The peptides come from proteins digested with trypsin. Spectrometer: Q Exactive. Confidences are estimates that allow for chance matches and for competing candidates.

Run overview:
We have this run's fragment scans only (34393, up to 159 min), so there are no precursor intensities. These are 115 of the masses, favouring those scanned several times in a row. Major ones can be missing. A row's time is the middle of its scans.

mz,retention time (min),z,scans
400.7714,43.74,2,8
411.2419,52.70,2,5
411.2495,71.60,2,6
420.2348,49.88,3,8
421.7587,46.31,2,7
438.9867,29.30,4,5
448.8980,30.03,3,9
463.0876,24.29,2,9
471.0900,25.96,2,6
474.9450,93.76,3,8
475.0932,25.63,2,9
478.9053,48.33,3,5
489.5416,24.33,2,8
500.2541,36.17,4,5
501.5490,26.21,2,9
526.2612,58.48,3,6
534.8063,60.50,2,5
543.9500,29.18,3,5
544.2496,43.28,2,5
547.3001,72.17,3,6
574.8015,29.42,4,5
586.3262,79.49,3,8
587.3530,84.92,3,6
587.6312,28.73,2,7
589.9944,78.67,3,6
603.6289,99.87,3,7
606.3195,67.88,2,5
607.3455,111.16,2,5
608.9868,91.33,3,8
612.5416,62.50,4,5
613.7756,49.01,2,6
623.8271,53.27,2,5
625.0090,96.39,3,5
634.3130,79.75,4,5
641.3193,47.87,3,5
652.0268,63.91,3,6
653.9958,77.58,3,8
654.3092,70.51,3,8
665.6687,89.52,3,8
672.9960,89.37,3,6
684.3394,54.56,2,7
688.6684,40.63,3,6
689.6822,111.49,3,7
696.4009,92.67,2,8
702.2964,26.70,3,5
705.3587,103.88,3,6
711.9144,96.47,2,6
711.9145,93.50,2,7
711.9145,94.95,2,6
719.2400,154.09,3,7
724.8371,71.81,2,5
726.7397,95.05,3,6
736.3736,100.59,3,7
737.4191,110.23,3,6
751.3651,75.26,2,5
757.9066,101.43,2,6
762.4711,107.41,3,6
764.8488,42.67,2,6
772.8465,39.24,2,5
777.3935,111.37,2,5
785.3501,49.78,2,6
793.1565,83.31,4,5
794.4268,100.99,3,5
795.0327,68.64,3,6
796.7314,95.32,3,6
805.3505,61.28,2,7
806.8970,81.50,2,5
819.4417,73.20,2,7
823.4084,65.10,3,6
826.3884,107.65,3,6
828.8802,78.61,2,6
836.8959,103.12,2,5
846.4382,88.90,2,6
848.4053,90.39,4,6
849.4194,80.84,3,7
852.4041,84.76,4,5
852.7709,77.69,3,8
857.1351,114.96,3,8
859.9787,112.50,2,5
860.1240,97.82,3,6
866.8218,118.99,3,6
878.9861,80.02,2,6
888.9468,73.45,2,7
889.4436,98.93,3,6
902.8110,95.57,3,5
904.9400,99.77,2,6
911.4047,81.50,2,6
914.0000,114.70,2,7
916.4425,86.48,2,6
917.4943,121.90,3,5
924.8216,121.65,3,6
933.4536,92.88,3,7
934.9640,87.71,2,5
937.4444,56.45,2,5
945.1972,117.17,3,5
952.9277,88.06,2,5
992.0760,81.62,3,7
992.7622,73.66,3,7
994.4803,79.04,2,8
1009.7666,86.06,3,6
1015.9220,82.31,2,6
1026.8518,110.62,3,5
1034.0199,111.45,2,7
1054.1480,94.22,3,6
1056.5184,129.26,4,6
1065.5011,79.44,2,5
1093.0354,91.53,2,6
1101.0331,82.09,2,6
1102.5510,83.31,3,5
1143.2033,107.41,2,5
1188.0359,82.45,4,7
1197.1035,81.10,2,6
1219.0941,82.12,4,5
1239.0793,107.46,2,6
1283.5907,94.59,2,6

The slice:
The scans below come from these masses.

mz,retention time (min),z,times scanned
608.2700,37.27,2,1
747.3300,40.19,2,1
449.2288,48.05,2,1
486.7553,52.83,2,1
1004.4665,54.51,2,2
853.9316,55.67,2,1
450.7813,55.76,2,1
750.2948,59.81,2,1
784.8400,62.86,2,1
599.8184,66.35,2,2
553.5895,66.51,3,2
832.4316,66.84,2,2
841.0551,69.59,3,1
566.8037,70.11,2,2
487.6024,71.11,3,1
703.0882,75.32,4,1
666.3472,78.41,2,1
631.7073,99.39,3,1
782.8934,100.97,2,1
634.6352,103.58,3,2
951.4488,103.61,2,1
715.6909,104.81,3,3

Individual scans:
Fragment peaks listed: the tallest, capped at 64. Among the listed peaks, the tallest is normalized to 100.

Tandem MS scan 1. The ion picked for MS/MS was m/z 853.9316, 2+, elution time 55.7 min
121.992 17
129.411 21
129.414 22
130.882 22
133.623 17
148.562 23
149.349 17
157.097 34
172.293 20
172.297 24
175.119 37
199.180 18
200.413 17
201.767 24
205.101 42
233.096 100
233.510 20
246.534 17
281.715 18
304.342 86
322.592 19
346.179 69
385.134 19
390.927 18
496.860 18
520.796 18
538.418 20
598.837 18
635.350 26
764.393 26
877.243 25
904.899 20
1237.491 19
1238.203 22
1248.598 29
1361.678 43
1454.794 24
Ions assigned:
mz,ion
175.119,y(1) +R
635.350,y(5)
764.393,y(6) +E
1248.598,y(10)
1361.678,y(11) +I
233.096,b(2) +TM
346.179,b(3) +I
205.101,a(2)
Match: TMIINNQQEPTVYR
Certainty: strong

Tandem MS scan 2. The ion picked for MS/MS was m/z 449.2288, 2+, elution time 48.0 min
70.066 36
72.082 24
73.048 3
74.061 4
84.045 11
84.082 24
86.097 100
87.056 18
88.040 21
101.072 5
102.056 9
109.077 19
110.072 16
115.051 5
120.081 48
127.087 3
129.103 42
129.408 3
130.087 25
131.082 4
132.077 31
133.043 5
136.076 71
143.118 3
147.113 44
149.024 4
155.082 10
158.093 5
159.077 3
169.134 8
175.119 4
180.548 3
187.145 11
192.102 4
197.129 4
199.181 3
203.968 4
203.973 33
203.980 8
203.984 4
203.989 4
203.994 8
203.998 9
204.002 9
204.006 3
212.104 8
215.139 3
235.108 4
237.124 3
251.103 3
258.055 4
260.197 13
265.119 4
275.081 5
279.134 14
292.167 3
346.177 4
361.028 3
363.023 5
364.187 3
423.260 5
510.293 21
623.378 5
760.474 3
Ions assigned:
mz,ion
147.113,y(1) +K
260.197,y(2) +L
423.260,y(3) +Y
510.293,y(4) +S
623.378,y(5) +L
275.081,b(2) +NC[Carbamidomethyl]
129.103,y(1)-18
130.087,y(1)-17
258.055,b(2)-17
87.056,a(1)
346.177,internal LSY-18
364.187,internal LSY
84.082,imm K-17
86.097,imm L/I
133.043,imm C(cam)
136.076,imm Y
Match: NC[Carbamidomethyl]LSYLK
Certainty: very strong

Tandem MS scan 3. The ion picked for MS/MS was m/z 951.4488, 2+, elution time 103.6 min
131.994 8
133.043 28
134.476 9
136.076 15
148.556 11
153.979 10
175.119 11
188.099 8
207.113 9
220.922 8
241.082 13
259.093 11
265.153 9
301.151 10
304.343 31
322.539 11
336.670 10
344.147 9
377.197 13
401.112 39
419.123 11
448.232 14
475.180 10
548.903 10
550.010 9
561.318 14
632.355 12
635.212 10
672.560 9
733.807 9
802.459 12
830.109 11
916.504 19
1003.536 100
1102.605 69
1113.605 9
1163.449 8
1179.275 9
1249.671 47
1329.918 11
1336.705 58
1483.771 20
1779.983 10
Ions assigned:
mz,ion
175.119,y(1) +R
377.197,y(3) +MA
448.232,y(4) +A
561.318,y(5) +L
632.355,y(6) +A
802.459,y(8) +AV
916.504,y(9) +N
1003.536,y(10) +S
1102.605,y(11) +V
1249.671,y(12) +F
1336.705,y(13) +S
1483.771,y(14) +F
259.093,b(2) +EE
419.123,b(3) +C[Carbamidomethyl]
241.082,b(2)-18
401.112,b(3)-18
635.212,b(5)-18
301.151,internal VSN
133.043,imm C(cam)
Match: EEC[Carbamidomethyl]FSFVSNAVALAMAR
Certainty: very strong

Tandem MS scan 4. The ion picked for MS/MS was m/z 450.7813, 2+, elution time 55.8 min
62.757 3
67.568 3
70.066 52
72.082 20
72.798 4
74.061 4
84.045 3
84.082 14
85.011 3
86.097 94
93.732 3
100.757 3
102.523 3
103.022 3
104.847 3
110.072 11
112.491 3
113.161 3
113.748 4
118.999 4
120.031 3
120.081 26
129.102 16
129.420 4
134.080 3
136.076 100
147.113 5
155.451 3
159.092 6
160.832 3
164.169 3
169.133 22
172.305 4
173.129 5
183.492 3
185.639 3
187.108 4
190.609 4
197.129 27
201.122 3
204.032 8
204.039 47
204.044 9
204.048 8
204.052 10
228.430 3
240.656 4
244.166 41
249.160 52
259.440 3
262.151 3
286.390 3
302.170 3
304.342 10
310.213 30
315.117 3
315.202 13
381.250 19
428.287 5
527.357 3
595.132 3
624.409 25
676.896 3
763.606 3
Ions assigned:
mz,ion
147.113,y(1) +K
244.166,y(2) +P
315.202,y(3) +A
428.287,y(4) +L
527.357,y(5) +V
624.409,y(6) +P
129.102,y(1)-18
249.160,a(2)
169.133,internal PV-28
197.129,internal PV
310.213,internal PVL
381.250,internal PVLA
70.066,imm P
72.082,imm V
84.082,imm K-17
86.097,imm L/I
136.076,imm Y
Match: LYPVLAPK
Certainty: very strong

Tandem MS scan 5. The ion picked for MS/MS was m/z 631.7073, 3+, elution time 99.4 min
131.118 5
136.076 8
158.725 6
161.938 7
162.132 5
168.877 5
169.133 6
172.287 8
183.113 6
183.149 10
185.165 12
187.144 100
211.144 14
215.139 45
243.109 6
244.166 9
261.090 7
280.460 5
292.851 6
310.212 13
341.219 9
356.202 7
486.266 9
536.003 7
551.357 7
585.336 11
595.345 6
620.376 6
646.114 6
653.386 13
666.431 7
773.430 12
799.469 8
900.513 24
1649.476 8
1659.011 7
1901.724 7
Ions assigned:
mz,ion
244.166,y(2) +PK
486.266,y(4) +NQ
585.336,y(5) +V
799.469,y(7) +TL
900.513,y(8) +T
215.139,b(2) +TL
653.386,b(6)
187.144,a(2)
183.149,internal PL-28
211.144,internal PL
243.109,internal NQ
310.212,internal PLV
341.219,internal VLQ
551.357,internal PLVLQ
Match: TLEPLVLQVTTLVNQPK
Certainty: strong

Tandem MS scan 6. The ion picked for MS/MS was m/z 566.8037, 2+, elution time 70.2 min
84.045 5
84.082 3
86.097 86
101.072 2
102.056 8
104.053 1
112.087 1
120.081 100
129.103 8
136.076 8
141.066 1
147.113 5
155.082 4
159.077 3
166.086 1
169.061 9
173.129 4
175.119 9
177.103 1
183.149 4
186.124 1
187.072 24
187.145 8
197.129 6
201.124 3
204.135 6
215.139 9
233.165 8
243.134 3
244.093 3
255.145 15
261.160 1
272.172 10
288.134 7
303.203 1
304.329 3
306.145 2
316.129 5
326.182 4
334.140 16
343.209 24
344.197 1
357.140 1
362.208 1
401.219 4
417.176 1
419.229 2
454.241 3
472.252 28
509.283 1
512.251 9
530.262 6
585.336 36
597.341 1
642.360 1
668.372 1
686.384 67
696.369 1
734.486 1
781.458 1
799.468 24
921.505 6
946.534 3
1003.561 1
Ions assigned:
mz,ion
175.119,y(1) +R
272.172,y(2) +P
343.209,y(3) +A
472.252,y(4) +E
585.336,y(5) +I
686.384,y(6) +T
799.468,y(7) +L
946.534,y(8) +F
1003.561,y(9) +G
187.072,b(2) +EG
334.140,b(3) +F
255.145,y(2)-17
326.182,y(3)-17
454.241,y(4)-18
668.372,y(6)-18
781.458,y(7)-18
169.061,b(2)-18
316.129,b(3)-18
530.262,b(5)-18
102.056,a(1)
159.077,a(2)
306.145,a(3)
187.145,internal LT-28
197.129,internal LT-18
215.139,internal LT
233.165,internal FL-28
243.134,internal IE
261.160,internal FL
344.197,internal FLT-18
362.208,internal FLT
419.229,internal GFLT
84.045,imm E-18
86.097,imm L/I
112.087,imm R-17
120.081,imm F
Match: EGFLTIEAPR
Certainty: very strong

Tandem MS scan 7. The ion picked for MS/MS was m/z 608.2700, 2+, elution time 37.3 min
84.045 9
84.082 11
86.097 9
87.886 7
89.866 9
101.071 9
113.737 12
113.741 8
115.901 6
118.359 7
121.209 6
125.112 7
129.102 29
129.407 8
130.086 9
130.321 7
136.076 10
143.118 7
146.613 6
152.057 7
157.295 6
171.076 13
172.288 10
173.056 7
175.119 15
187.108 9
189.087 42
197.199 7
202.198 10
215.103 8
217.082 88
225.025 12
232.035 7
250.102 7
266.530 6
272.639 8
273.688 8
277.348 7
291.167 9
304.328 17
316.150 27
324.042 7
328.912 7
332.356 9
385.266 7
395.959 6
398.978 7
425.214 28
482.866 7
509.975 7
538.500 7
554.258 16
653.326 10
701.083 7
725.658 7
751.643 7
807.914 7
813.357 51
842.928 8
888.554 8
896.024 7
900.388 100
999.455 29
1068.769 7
Ions assigned:
mz,ion
175.119,y(1) +R
425.214,y(3) +YS
554.258,y(4) +E
653.326,y(5) +V
813.357,y(6) +C[Carbamidomethyl]
900.388,y(7) +S
999.455,y(8) +V
217.082,b(2) +TD
316.150,b(3) +V
189.087,a(2)
187.108,internal VS
215.103,internal DV
84.045,imm E-18
136.076,imm Y
Match: TDVSC[Carbamidomethyl]VEYSR
Certainty: very strong

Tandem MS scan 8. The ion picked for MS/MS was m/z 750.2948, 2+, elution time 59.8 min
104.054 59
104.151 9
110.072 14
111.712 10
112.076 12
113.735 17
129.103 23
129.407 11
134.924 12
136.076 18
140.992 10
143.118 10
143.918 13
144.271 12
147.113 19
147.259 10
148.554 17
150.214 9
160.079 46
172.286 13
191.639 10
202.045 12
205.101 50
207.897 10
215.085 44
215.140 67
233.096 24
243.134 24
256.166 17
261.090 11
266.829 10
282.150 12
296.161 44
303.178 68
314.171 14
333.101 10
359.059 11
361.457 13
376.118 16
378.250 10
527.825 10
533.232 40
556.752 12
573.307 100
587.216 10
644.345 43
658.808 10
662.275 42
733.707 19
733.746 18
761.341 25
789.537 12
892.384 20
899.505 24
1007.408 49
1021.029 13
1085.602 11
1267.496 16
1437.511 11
Ions assigned:
mz,ion
303.178,y(2) +QR
533.232,y(4) +DD
662.275,y(5) +E
761.341,y(6) +V
892.384,y(7) +M
1007.408,y(8) +D
1267.496,y(10) +ME
233.096,b(2) +MT
215.085,b(2)-18
205.101,a(2)
376.118,internal MED
104.054,imm M
Match: MTMEDMVEDDQR
Certainty: very strong

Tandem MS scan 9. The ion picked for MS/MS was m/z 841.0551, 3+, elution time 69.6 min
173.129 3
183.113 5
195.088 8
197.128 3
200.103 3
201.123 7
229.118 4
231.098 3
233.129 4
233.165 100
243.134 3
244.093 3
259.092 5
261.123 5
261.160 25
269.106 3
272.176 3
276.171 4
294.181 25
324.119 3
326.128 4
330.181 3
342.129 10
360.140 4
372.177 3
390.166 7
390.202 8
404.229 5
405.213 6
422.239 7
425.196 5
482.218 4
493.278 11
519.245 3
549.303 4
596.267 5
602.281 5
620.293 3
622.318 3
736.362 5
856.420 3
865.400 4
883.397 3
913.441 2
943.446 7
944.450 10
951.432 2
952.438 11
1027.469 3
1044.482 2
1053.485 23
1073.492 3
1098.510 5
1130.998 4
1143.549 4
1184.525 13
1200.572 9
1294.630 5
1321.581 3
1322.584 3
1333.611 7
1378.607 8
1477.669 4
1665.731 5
Ions assigned:
mz,ion
294.181,y(2) +FK
422.239,y(3) +Q
493.278,y(4) +A
622.318,y(5) +E
736.362,y(6) +N
865.400,y(7) +E
952.438,y(8) +S
1053.485,y(9) +T
1184.525,y(10) +M
1321.581,y(11) +H
1378.607,y(12) +G
1477.669,y(13) +V
1665.731,y(15) +GM
951.432,y(17)^2 +VH
1130.998,y(20)^2 +EET
261.160,b(2) +FI
390.202,b(3) +E
519.245,b(4) +E
620.293,b(5) +T
856.420,b(7) +VH
913.441,b(8) +G
1044.482,b(9) +M
1143.549,b(10) +V
1200.572,b(11) +G
276.171,y(2)-18
404.229,y(3)-18
405.213,y(3)-17
602.281,b(5)-18
233.165,a(2)
173.129,internal TV-28
183.113,internal TV-18
195.088,internal HG
200.103,internal AQ
201.123,internal TV
231.098,internal ET
243.134,internal IE
244.093,internal EN
259.092,internal EE
269.106,internal HM
326.128,internal HGM
342.129,internal EET-18
360.140,internal EET
372.177,internal IEE
425.196,internal VHGM
1322.584,y(11) M+1
Match: FIEETVHGMVGHMTSENEAQFK
Certainty: very strong

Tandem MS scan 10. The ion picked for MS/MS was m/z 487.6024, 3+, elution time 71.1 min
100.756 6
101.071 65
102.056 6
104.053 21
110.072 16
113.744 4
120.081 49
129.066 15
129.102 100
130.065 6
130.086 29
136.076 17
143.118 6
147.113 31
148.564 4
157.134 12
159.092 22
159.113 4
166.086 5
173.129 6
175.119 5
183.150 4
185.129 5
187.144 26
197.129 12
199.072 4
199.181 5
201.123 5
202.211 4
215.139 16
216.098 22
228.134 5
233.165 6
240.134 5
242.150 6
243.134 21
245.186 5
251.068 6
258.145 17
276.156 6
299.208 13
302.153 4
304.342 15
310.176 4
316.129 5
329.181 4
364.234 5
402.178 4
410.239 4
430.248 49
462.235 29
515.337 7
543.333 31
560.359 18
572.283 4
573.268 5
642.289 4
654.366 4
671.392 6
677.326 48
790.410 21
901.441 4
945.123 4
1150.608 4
Ions assigned:
mz,ion
147.113,y(1) +K
276.156,y(2) +E
462.235,y(3) +W
677.326,y(5) +SQ
790.410,y(6) +I
299.208,b(3) +KGI
430.248,b(4) +M
543.333,b(5) +L
671.392,b(6) +Q
129.102,y(1)-18
130.086,y(1)-17
258.145,y(2)-18
572.283,y(4)-18
573.268,y(4)-17
901.441,y(7)-17
654.366,b(6)-17
515.337,a(5)
302.153,internal GIM
329.181,internal QIS
402.178,internal SQW
101.071,imm Q
102.056,imm E
104.053,imm M
159.092,imm W
Match: KGIMLQISQWEK
Certainty: very strong

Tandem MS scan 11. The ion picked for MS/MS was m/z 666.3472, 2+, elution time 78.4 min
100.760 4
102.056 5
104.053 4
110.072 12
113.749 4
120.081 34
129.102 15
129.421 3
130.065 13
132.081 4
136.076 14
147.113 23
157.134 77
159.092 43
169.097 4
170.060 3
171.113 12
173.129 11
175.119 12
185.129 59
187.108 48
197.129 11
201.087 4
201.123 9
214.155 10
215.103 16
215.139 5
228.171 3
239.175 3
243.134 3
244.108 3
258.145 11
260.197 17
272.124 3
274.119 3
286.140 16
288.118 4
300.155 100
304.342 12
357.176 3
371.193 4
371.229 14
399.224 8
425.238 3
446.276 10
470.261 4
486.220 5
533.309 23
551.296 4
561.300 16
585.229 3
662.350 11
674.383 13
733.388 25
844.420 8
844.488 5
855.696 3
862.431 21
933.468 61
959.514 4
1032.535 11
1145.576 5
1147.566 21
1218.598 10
Ions assigned:
mz,ion
147.113,y(1) +K
260.197,y(2) +L
446.276,y(3) +W
533.309,y(4) +S
662.350,y(5) +E
733.388,y(6) +A
862.431,y(7) +E
933.468,y(8) +A
1032.535,y(9) +V
1147.566,y(10) +D
1218.598,y(11) +A
185.129,b(2) +LA
300.155,b(3) +D
399.224,b(4) +V
470.261,b(5) +A
129.102,y(1)-18
844.420,y(7)-18
157.134,a(2)
371.229,a(4)
171.113,internal VA
187.108,internal DV-28
201.087,internal AE
215.103,internal DV
272.124,internal AEA
274.119,internal SW
286.140,internal ADV
288.118,internal AES
357.176,internal ADVA
371.193,internal VAEA
102.056,imm E
159.092,imm W
Match: LADVAEAESWLK
Certainty: very strong

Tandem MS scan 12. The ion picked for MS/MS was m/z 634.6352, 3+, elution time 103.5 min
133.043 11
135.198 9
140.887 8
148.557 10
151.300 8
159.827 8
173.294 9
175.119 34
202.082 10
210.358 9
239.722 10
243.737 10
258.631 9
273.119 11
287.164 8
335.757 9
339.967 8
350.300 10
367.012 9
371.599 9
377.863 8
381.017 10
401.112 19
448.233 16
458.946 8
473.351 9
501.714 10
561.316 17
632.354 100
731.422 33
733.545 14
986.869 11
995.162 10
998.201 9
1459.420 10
Same neutral mass as scan 3, at another charge and at about the same time. The peaks in common include that scan's y(1), y(4), y(5) and y(6).
Ions assigned:
mz,ion
175.119,y(1) +R
448.233,y(4) +AMA
561.316,y(5) +L
632.354,y(6) +A
731.422,y(7) +V
401.112,b(3)-18
202.082,internal SN
273.119,internal SNA
133.043,imm C(cam)
Match: EEC[Carbamidomethyl]FSFVSNAVALAMAR
Certainty: strong

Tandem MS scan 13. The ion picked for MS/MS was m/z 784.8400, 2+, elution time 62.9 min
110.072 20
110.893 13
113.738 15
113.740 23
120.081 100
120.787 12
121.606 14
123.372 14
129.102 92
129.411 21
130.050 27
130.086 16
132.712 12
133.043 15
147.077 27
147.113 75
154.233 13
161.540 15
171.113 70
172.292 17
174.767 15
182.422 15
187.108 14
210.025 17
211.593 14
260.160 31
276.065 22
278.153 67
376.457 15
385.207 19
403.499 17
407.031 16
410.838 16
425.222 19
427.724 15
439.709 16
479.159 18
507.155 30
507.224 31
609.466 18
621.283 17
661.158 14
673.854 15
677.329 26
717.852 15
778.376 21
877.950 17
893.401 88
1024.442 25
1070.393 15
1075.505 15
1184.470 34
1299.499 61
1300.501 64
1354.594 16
Ions assigned:
mz,ion
147.113,y(1) +K
278.153,y(2) +M
507.224,y(4) +ND
677.329,y(6) +GI
778.376,y(7) +T
893.401,y(8) +D
1024.442,y(9) +M
1184.470,y(10) +C[Carbamidomethyl]
1299.499,y(11) +D
171.113,b(2) +LG
385.207,b(4) +VD
129.102,y(1)-18
130.086,y(1)-17
133.043,imm C(cam)
1300.501,y(11) M+1
Match: LGVDC[Carbamidomethyl]MDTGINDMK
Certainty: very strong

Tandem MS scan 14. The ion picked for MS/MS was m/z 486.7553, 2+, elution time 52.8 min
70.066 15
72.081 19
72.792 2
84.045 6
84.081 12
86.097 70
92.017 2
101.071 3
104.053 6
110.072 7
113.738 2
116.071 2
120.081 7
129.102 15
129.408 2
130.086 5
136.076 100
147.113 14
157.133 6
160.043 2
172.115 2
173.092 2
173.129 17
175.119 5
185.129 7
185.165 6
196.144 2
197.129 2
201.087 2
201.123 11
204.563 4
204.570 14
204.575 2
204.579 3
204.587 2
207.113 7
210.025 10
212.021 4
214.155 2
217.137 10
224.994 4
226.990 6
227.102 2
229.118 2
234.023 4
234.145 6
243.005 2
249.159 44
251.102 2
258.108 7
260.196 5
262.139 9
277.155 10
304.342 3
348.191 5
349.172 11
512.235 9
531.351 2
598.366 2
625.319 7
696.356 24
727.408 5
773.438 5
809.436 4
Ions assigned:
mz,ion
147.113,y(1) +K
262.139,y(2) +D
349.172,y(3) +S
512.235,y(4) +Y
625.319,y(5) +L
696.356,y(6) +A
809.436,y(7) +L
277.155,b(2) +YL
348.191,b(3) +A
129.102,y(1)-18
130.086,y(1)-17
249.159,a(2)
157.133,internal LA-28
185.129,internal LA
251.102,internal YS
84.081,imm K-17
86.097,imm L/I
136.076,imm Y
Match: YLALYSDK
Certainty: very strong

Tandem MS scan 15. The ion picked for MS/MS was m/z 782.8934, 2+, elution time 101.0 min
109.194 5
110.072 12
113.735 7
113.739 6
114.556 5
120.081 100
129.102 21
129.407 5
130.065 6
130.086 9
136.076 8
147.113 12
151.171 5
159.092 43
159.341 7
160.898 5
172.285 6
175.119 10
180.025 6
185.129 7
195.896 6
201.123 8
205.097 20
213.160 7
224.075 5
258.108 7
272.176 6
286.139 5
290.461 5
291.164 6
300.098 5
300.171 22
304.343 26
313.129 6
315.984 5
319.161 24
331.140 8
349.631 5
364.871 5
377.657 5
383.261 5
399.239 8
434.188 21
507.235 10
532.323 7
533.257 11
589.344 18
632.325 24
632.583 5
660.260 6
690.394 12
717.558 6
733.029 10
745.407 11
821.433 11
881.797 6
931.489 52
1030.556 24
Ions assigned:
mz,ion
147.113,y(1) +K
319.161,y(3) +GD
434.188,y(4) +D
533.257,y(5) +V
632.325,y(6) +V
745.407,y(7) +L
931.489,y(8) +W
1030.556,y(9) +V
205.097,b(2) +FG
129.102,y(1)-18
130.086,y(1)-17
331.140,b(4)-18
213.160,internal LV
272.176,internal WL-28
300.171,internal WL
399.239,internal VWL
120.081,imm F
159.092,imm W
Match: FGSGWVWLVVDGDK
Certainty: very strong

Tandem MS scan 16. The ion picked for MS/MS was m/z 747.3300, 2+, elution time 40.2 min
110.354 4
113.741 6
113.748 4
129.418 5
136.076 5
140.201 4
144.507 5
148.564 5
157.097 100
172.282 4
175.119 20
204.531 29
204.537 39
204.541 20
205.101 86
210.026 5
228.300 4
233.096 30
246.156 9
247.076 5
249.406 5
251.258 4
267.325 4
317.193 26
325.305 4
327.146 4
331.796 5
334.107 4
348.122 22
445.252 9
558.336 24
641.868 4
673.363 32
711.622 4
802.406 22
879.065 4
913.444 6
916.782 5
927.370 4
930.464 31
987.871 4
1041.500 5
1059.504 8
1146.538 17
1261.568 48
Ions assigned:
mz,ion
175.119,y(1) +R
246.156,y(2) +A
317.193,y(3) +A
445.252,y(4) +Q
558.336,y(5) +L
673.363,y(6) +D
802.406,y(7) +E
930.464,y(8) +Q
1059.504,y(9) +E
1146.538,y(10) +S
1261.568,y(11) +D
233.096,b(2) +TM
348.122,b(3) +D
913.444,y(8)-17
1041.500,y(9)-18
205.101,a(2)
247.076,internal MD
334.107,internal MDS
Match: TMDSEQEDLQAAR
Certainty: very strong

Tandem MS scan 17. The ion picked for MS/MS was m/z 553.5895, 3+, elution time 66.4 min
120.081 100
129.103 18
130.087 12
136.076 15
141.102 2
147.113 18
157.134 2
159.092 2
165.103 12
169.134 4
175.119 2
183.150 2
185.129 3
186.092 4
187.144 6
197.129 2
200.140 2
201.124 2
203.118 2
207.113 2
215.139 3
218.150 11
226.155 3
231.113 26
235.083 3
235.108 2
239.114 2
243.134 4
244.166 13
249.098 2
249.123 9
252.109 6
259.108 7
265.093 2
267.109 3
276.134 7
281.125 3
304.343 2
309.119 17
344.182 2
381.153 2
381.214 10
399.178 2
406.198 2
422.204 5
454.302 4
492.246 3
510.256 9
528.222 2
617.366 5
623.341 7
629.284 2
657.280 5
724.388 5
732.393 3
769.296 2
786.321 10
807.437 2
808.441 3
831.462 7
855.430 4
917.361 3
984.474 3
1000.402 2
Ions assigned:
mz,ion
147.113,y(1) +K
218.150,y(2) +A
381.214,y(3) +Y
510.256,y(4) +E
623.341,y(5) +L
724.388,y(6) +T
855.430,y(7) +M
984.474,y(8) +E
129.103,y(1)-18
130.087,y(1)-17
200.140,y(2)-18
201.124,y(2)-17
492.246,y(4)-18
259.108,b(2)-18
657.280,b(5)-18
786.321,b(6)-18
917.361,b(7)-18
249.123,a(2)
187.144,internal TL-28
197.129,internal TL-18
207.113,internal YA-28
215.139,internal TL
235.108,internal YA
239.114,internal HE-28
243.134,internal LE
249.098,internal HE-18
252.109,internal NH
267.109,internal HE
344.182,internal TLE
381.153,internal NHE
399.178,internal FNH
406.198,internal LEY
528.222,internal FNHE
120.081,imm F
136.076,imm Y
Match: EFFNHEMTLEYAK
Certainty: very strong

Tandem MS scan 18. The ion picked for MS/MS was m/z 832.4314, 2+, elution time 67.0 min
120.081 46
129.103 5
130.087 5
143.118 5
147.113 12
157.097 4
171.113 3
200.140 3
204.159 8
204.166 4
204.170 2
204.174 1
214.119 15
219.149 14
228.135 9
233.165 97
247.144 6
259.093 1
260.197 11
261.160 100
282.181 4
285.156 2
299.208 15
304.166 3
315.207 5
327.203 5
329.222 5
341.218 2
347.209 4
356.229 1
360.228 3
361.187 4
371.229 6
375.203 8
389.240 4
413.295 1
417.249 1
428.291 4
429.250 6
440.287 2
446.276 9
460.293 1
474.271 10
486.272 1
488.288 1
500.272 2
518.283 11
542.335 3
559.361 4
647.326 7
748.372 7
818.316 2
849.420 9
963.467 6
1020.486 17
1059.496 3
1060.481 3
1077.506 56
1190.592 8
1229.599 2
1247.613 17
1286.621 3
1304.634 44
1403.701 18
Ions assigned:
mz,ion
147.113,y(1) +K
260.197,y(2) +L
389.240,y(3) +E
518.283,y(4) +E
647.326,y(5) +E
748.372,y(6) +T
849.420,y(7) +T
963.467,y(8) +N
1020.486,y(9) +G
1077.506,y(10) +G
1190.592,y(11) +L
1247.613,y(12) +G
1304.634,y(13) +G
1403.701,y(14) +V
261.160,b(2) +IF
360.228,b(3) +V
417.249,b(4) +G
474.271,b(5) +G
129.103,y(1)-18
130.087,y(1)-17
371.229,y(3)-18
500.272,y(4)-18
1059.496,y(10)-18
1060.481,y(10)-17
1229.599,y(12)-18
1286.621,y(13)-18
233.165,a(2)
446.276,a(5)
143.118,internal GL-28
157.097,internal VG
171.113,internal GL
214.119,internal VGG
219.149,internal FV-28
228.135,internal GGL
247.144,internal FV
259.093,internal EE
285.156,internal GGLG
304.166,internal FVG
327.203,internal VGGL
361.187,internal FVGG
120.081,imm F
Match: IFVGGLGGNTTEEELK
Certainty: very strong

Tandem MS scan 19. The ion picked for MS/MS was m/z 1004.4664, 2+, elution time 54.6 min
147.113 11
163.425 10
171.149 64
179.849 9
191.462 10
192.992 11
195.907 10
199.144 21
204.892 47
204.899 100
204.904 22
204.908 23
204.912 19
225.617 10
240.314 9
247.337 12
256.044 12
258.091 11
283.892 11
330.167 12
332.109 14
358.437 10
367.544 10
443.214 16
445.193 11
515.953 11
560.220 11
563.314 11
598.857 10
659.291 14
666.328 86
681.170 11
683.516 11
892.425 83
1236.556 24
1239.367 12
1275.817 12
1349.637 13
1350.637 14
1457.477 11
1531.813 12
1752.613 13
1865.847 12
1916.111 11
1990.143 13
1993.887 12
Ions assigned:
mz,ion
147.113,y(1) +K
666.328,y(5)
892.425,y(7) +PE
1236.556,y(10) +SEQ
1349.637,y(11) +L
199.144,b(2) +VV
443.214,b(4) +ED
659.291,b(6) +SE
171.149,a(2)
330.167,internal SEL
332.109,internal EDS
445.193,internal DSEL
1350.637,y(11) M+1
Match: VVEDSELSEQPEPC[Carbamidomethyl]YVK
Certainty: strong

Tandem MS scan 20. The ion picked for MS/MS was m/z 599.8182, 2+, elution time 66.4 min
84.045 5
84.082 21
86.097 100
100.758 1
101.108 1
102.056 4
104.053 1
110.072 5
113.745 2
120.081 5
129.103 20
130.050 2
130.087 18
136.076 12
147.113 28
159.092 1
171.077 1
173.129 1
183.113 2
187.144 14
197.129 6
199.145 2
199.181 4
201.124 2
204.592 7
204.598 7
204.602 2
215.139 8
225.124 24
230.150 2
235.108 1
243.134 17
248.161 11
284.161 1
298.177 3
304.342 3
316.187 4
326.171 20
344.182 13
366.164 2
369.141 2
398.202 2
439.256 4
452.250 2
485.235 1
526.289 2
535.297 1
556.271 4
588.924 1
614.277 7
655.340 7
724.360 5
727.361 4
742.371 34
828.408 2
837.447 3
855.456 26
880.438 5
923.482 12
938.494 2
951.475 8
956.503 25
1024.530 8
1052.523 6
Ions assigned: no assignments
Match: unidentified

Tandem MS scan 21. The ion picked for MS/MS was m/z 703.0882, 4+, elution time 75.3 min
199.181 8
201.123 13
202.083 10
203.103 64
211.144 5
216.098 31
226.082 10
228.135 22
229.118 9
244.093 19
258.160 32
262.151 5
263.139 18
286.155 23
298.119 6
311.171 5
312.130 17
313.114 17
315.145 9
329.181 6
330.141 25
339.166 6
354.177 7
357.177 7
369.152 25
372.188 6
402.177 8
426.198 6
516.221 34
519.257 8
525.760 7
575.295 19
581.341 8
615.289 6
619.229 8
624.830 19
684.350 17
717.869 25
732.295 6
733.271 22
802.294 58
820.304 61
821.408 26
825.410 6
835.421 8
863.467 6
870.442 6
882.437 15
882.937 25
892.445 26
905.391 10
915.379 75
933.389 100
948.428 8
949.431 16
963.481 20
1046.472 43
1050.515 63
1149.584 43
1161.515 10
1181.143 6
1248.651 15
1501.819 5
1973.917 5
Ions assigned: no assignments
Match: unassigned

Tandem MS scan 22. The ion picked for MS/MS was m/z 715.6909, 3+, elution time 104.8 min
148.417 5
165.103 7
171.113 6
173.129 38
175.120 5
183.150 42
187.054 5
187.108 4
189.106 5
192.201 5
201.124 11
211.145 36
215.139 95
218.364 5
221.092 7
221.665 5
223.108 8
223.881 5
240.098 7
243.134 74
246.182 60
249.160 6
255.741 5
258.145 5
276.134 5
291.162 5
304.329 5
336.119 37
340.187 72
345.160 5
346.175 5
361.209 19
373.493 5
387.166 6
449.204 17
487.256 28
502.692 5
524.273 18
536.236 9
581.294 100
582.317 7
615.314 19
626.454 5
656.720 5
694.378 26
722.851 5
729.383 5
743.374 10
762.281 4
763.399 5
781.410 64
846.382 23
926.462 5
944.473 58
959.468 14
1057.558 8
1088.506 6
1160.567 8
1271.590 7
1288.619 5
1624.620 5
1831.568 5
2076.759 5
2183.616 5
Ions assigned:
mz,ion
246.182,y(2) +VK
361.209,y(3) +D
524.273,y(4) +Y
581.294,y(5) +G
694.378,y(6) +L
781.410,y(7) +S
944.473,y(8) +Y
1057.558,y(9) +L
1160.567,y(10) +C
1288.619,y(11) +Q
243.134,b(2) +LE
340.187,b(3) +P
582.317,b(5) +LE
729.383,b(6) +F
1088.506,b(9) +QQC
763.399,y(7)-18
926.462,y(8)-18
1271.590,y(11)-17
215.139,a(2)
171.113,internal LG
173.129,internal SL-28
183.150,internal PL-28
201.124,internal SL
211.145,internal PL
221.092,internal GY
258.145,internal SLG
276.134,internal FQ
336.119,internal GYD
345.160,internal QCL
449.204,internal LGYD
487.256,internal PLEF
615.314,internal PLEFQ
743.374,internal PLEFQQ
Match: LEPLEFQQCLYSLGYDVK
Certainty: very strong

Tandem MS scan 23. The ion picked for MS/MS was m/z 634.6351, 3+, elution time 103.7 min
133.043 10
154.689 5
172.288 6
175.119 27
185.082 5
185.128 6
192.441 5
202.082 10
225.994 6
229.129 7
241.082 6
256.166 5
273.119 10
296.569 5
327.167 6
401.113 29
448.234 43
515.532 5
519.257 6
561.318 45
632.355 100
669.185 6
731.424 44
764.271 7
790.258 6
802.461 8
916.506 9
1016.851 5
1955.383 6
The same precursor as scan 12 and at about the same time. Shared peaks include that scan's y(1), y(4), y(5), y(6) and y(7).
Ions assigned:
mz,ion
175.119,y(1) +R
448.234,y(4) +AMA
561.318,y(5) +L
632.355,y(6) +A
731.424,y(7) +V
802.461,y(8) +A
916.506,y(9) +N
229.129,y(2)-17
241.082,b(2)-18
401.113,b(3)-18
185.128,internal AL
202.082,internal SN
256.166,internal ALA
273.119,internal SNA
133.043,imm C(cam)
Match: EEC[Carbamidomethyl]FSFVSNAVALAMAR
Certainty: strong

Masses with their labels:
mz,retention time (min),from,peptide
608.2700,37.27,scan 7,TDVSC[Carbamidomethyl]VEYSR
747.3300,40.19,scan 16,TMDSEQEDLQAAR
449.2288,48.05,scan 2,NC[Carbamidomethyl]LSYLK
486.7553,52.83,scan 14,YLALYSDK
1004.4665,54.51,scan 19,VVEDSELSEQPEPC[Carbamidomethyl]YVK
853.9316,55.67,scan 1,TMIINNQQEPTVYR
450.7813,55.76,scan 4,LYPVLAPK
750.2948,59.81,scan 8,MTMEDMVEDDQR
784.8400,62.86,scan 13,LGVDC[Carbamidomethyl]MDTGINDMK
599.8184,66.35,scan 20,unknown
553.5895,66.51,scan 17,EFFNHEMTLEYAK
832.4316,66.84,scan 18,IFVGGLGGNTTEEELK
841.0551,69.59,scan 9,FIEETVHGMVGHMTSENEAQFK
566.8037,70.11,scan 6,EGFLTIEAPR
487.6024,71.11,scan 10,KGIMLQISQWEK
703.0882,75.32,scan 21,unknown
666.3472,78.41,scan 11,LADVAEAESWLK
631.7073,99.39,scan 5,TLEPLVLQVTTLVNQPK
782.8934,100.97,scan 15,FGSGWVWLVVDGDK
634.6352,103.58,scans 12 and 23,EEC[Carbamidomethyl]FSFVSNAVALAMAR
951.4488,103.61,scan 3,EEC[Carbamidomethyl]FSFVSNAVALAMAR
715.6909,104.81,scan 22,LEPLEFQQCLYSLGYDVK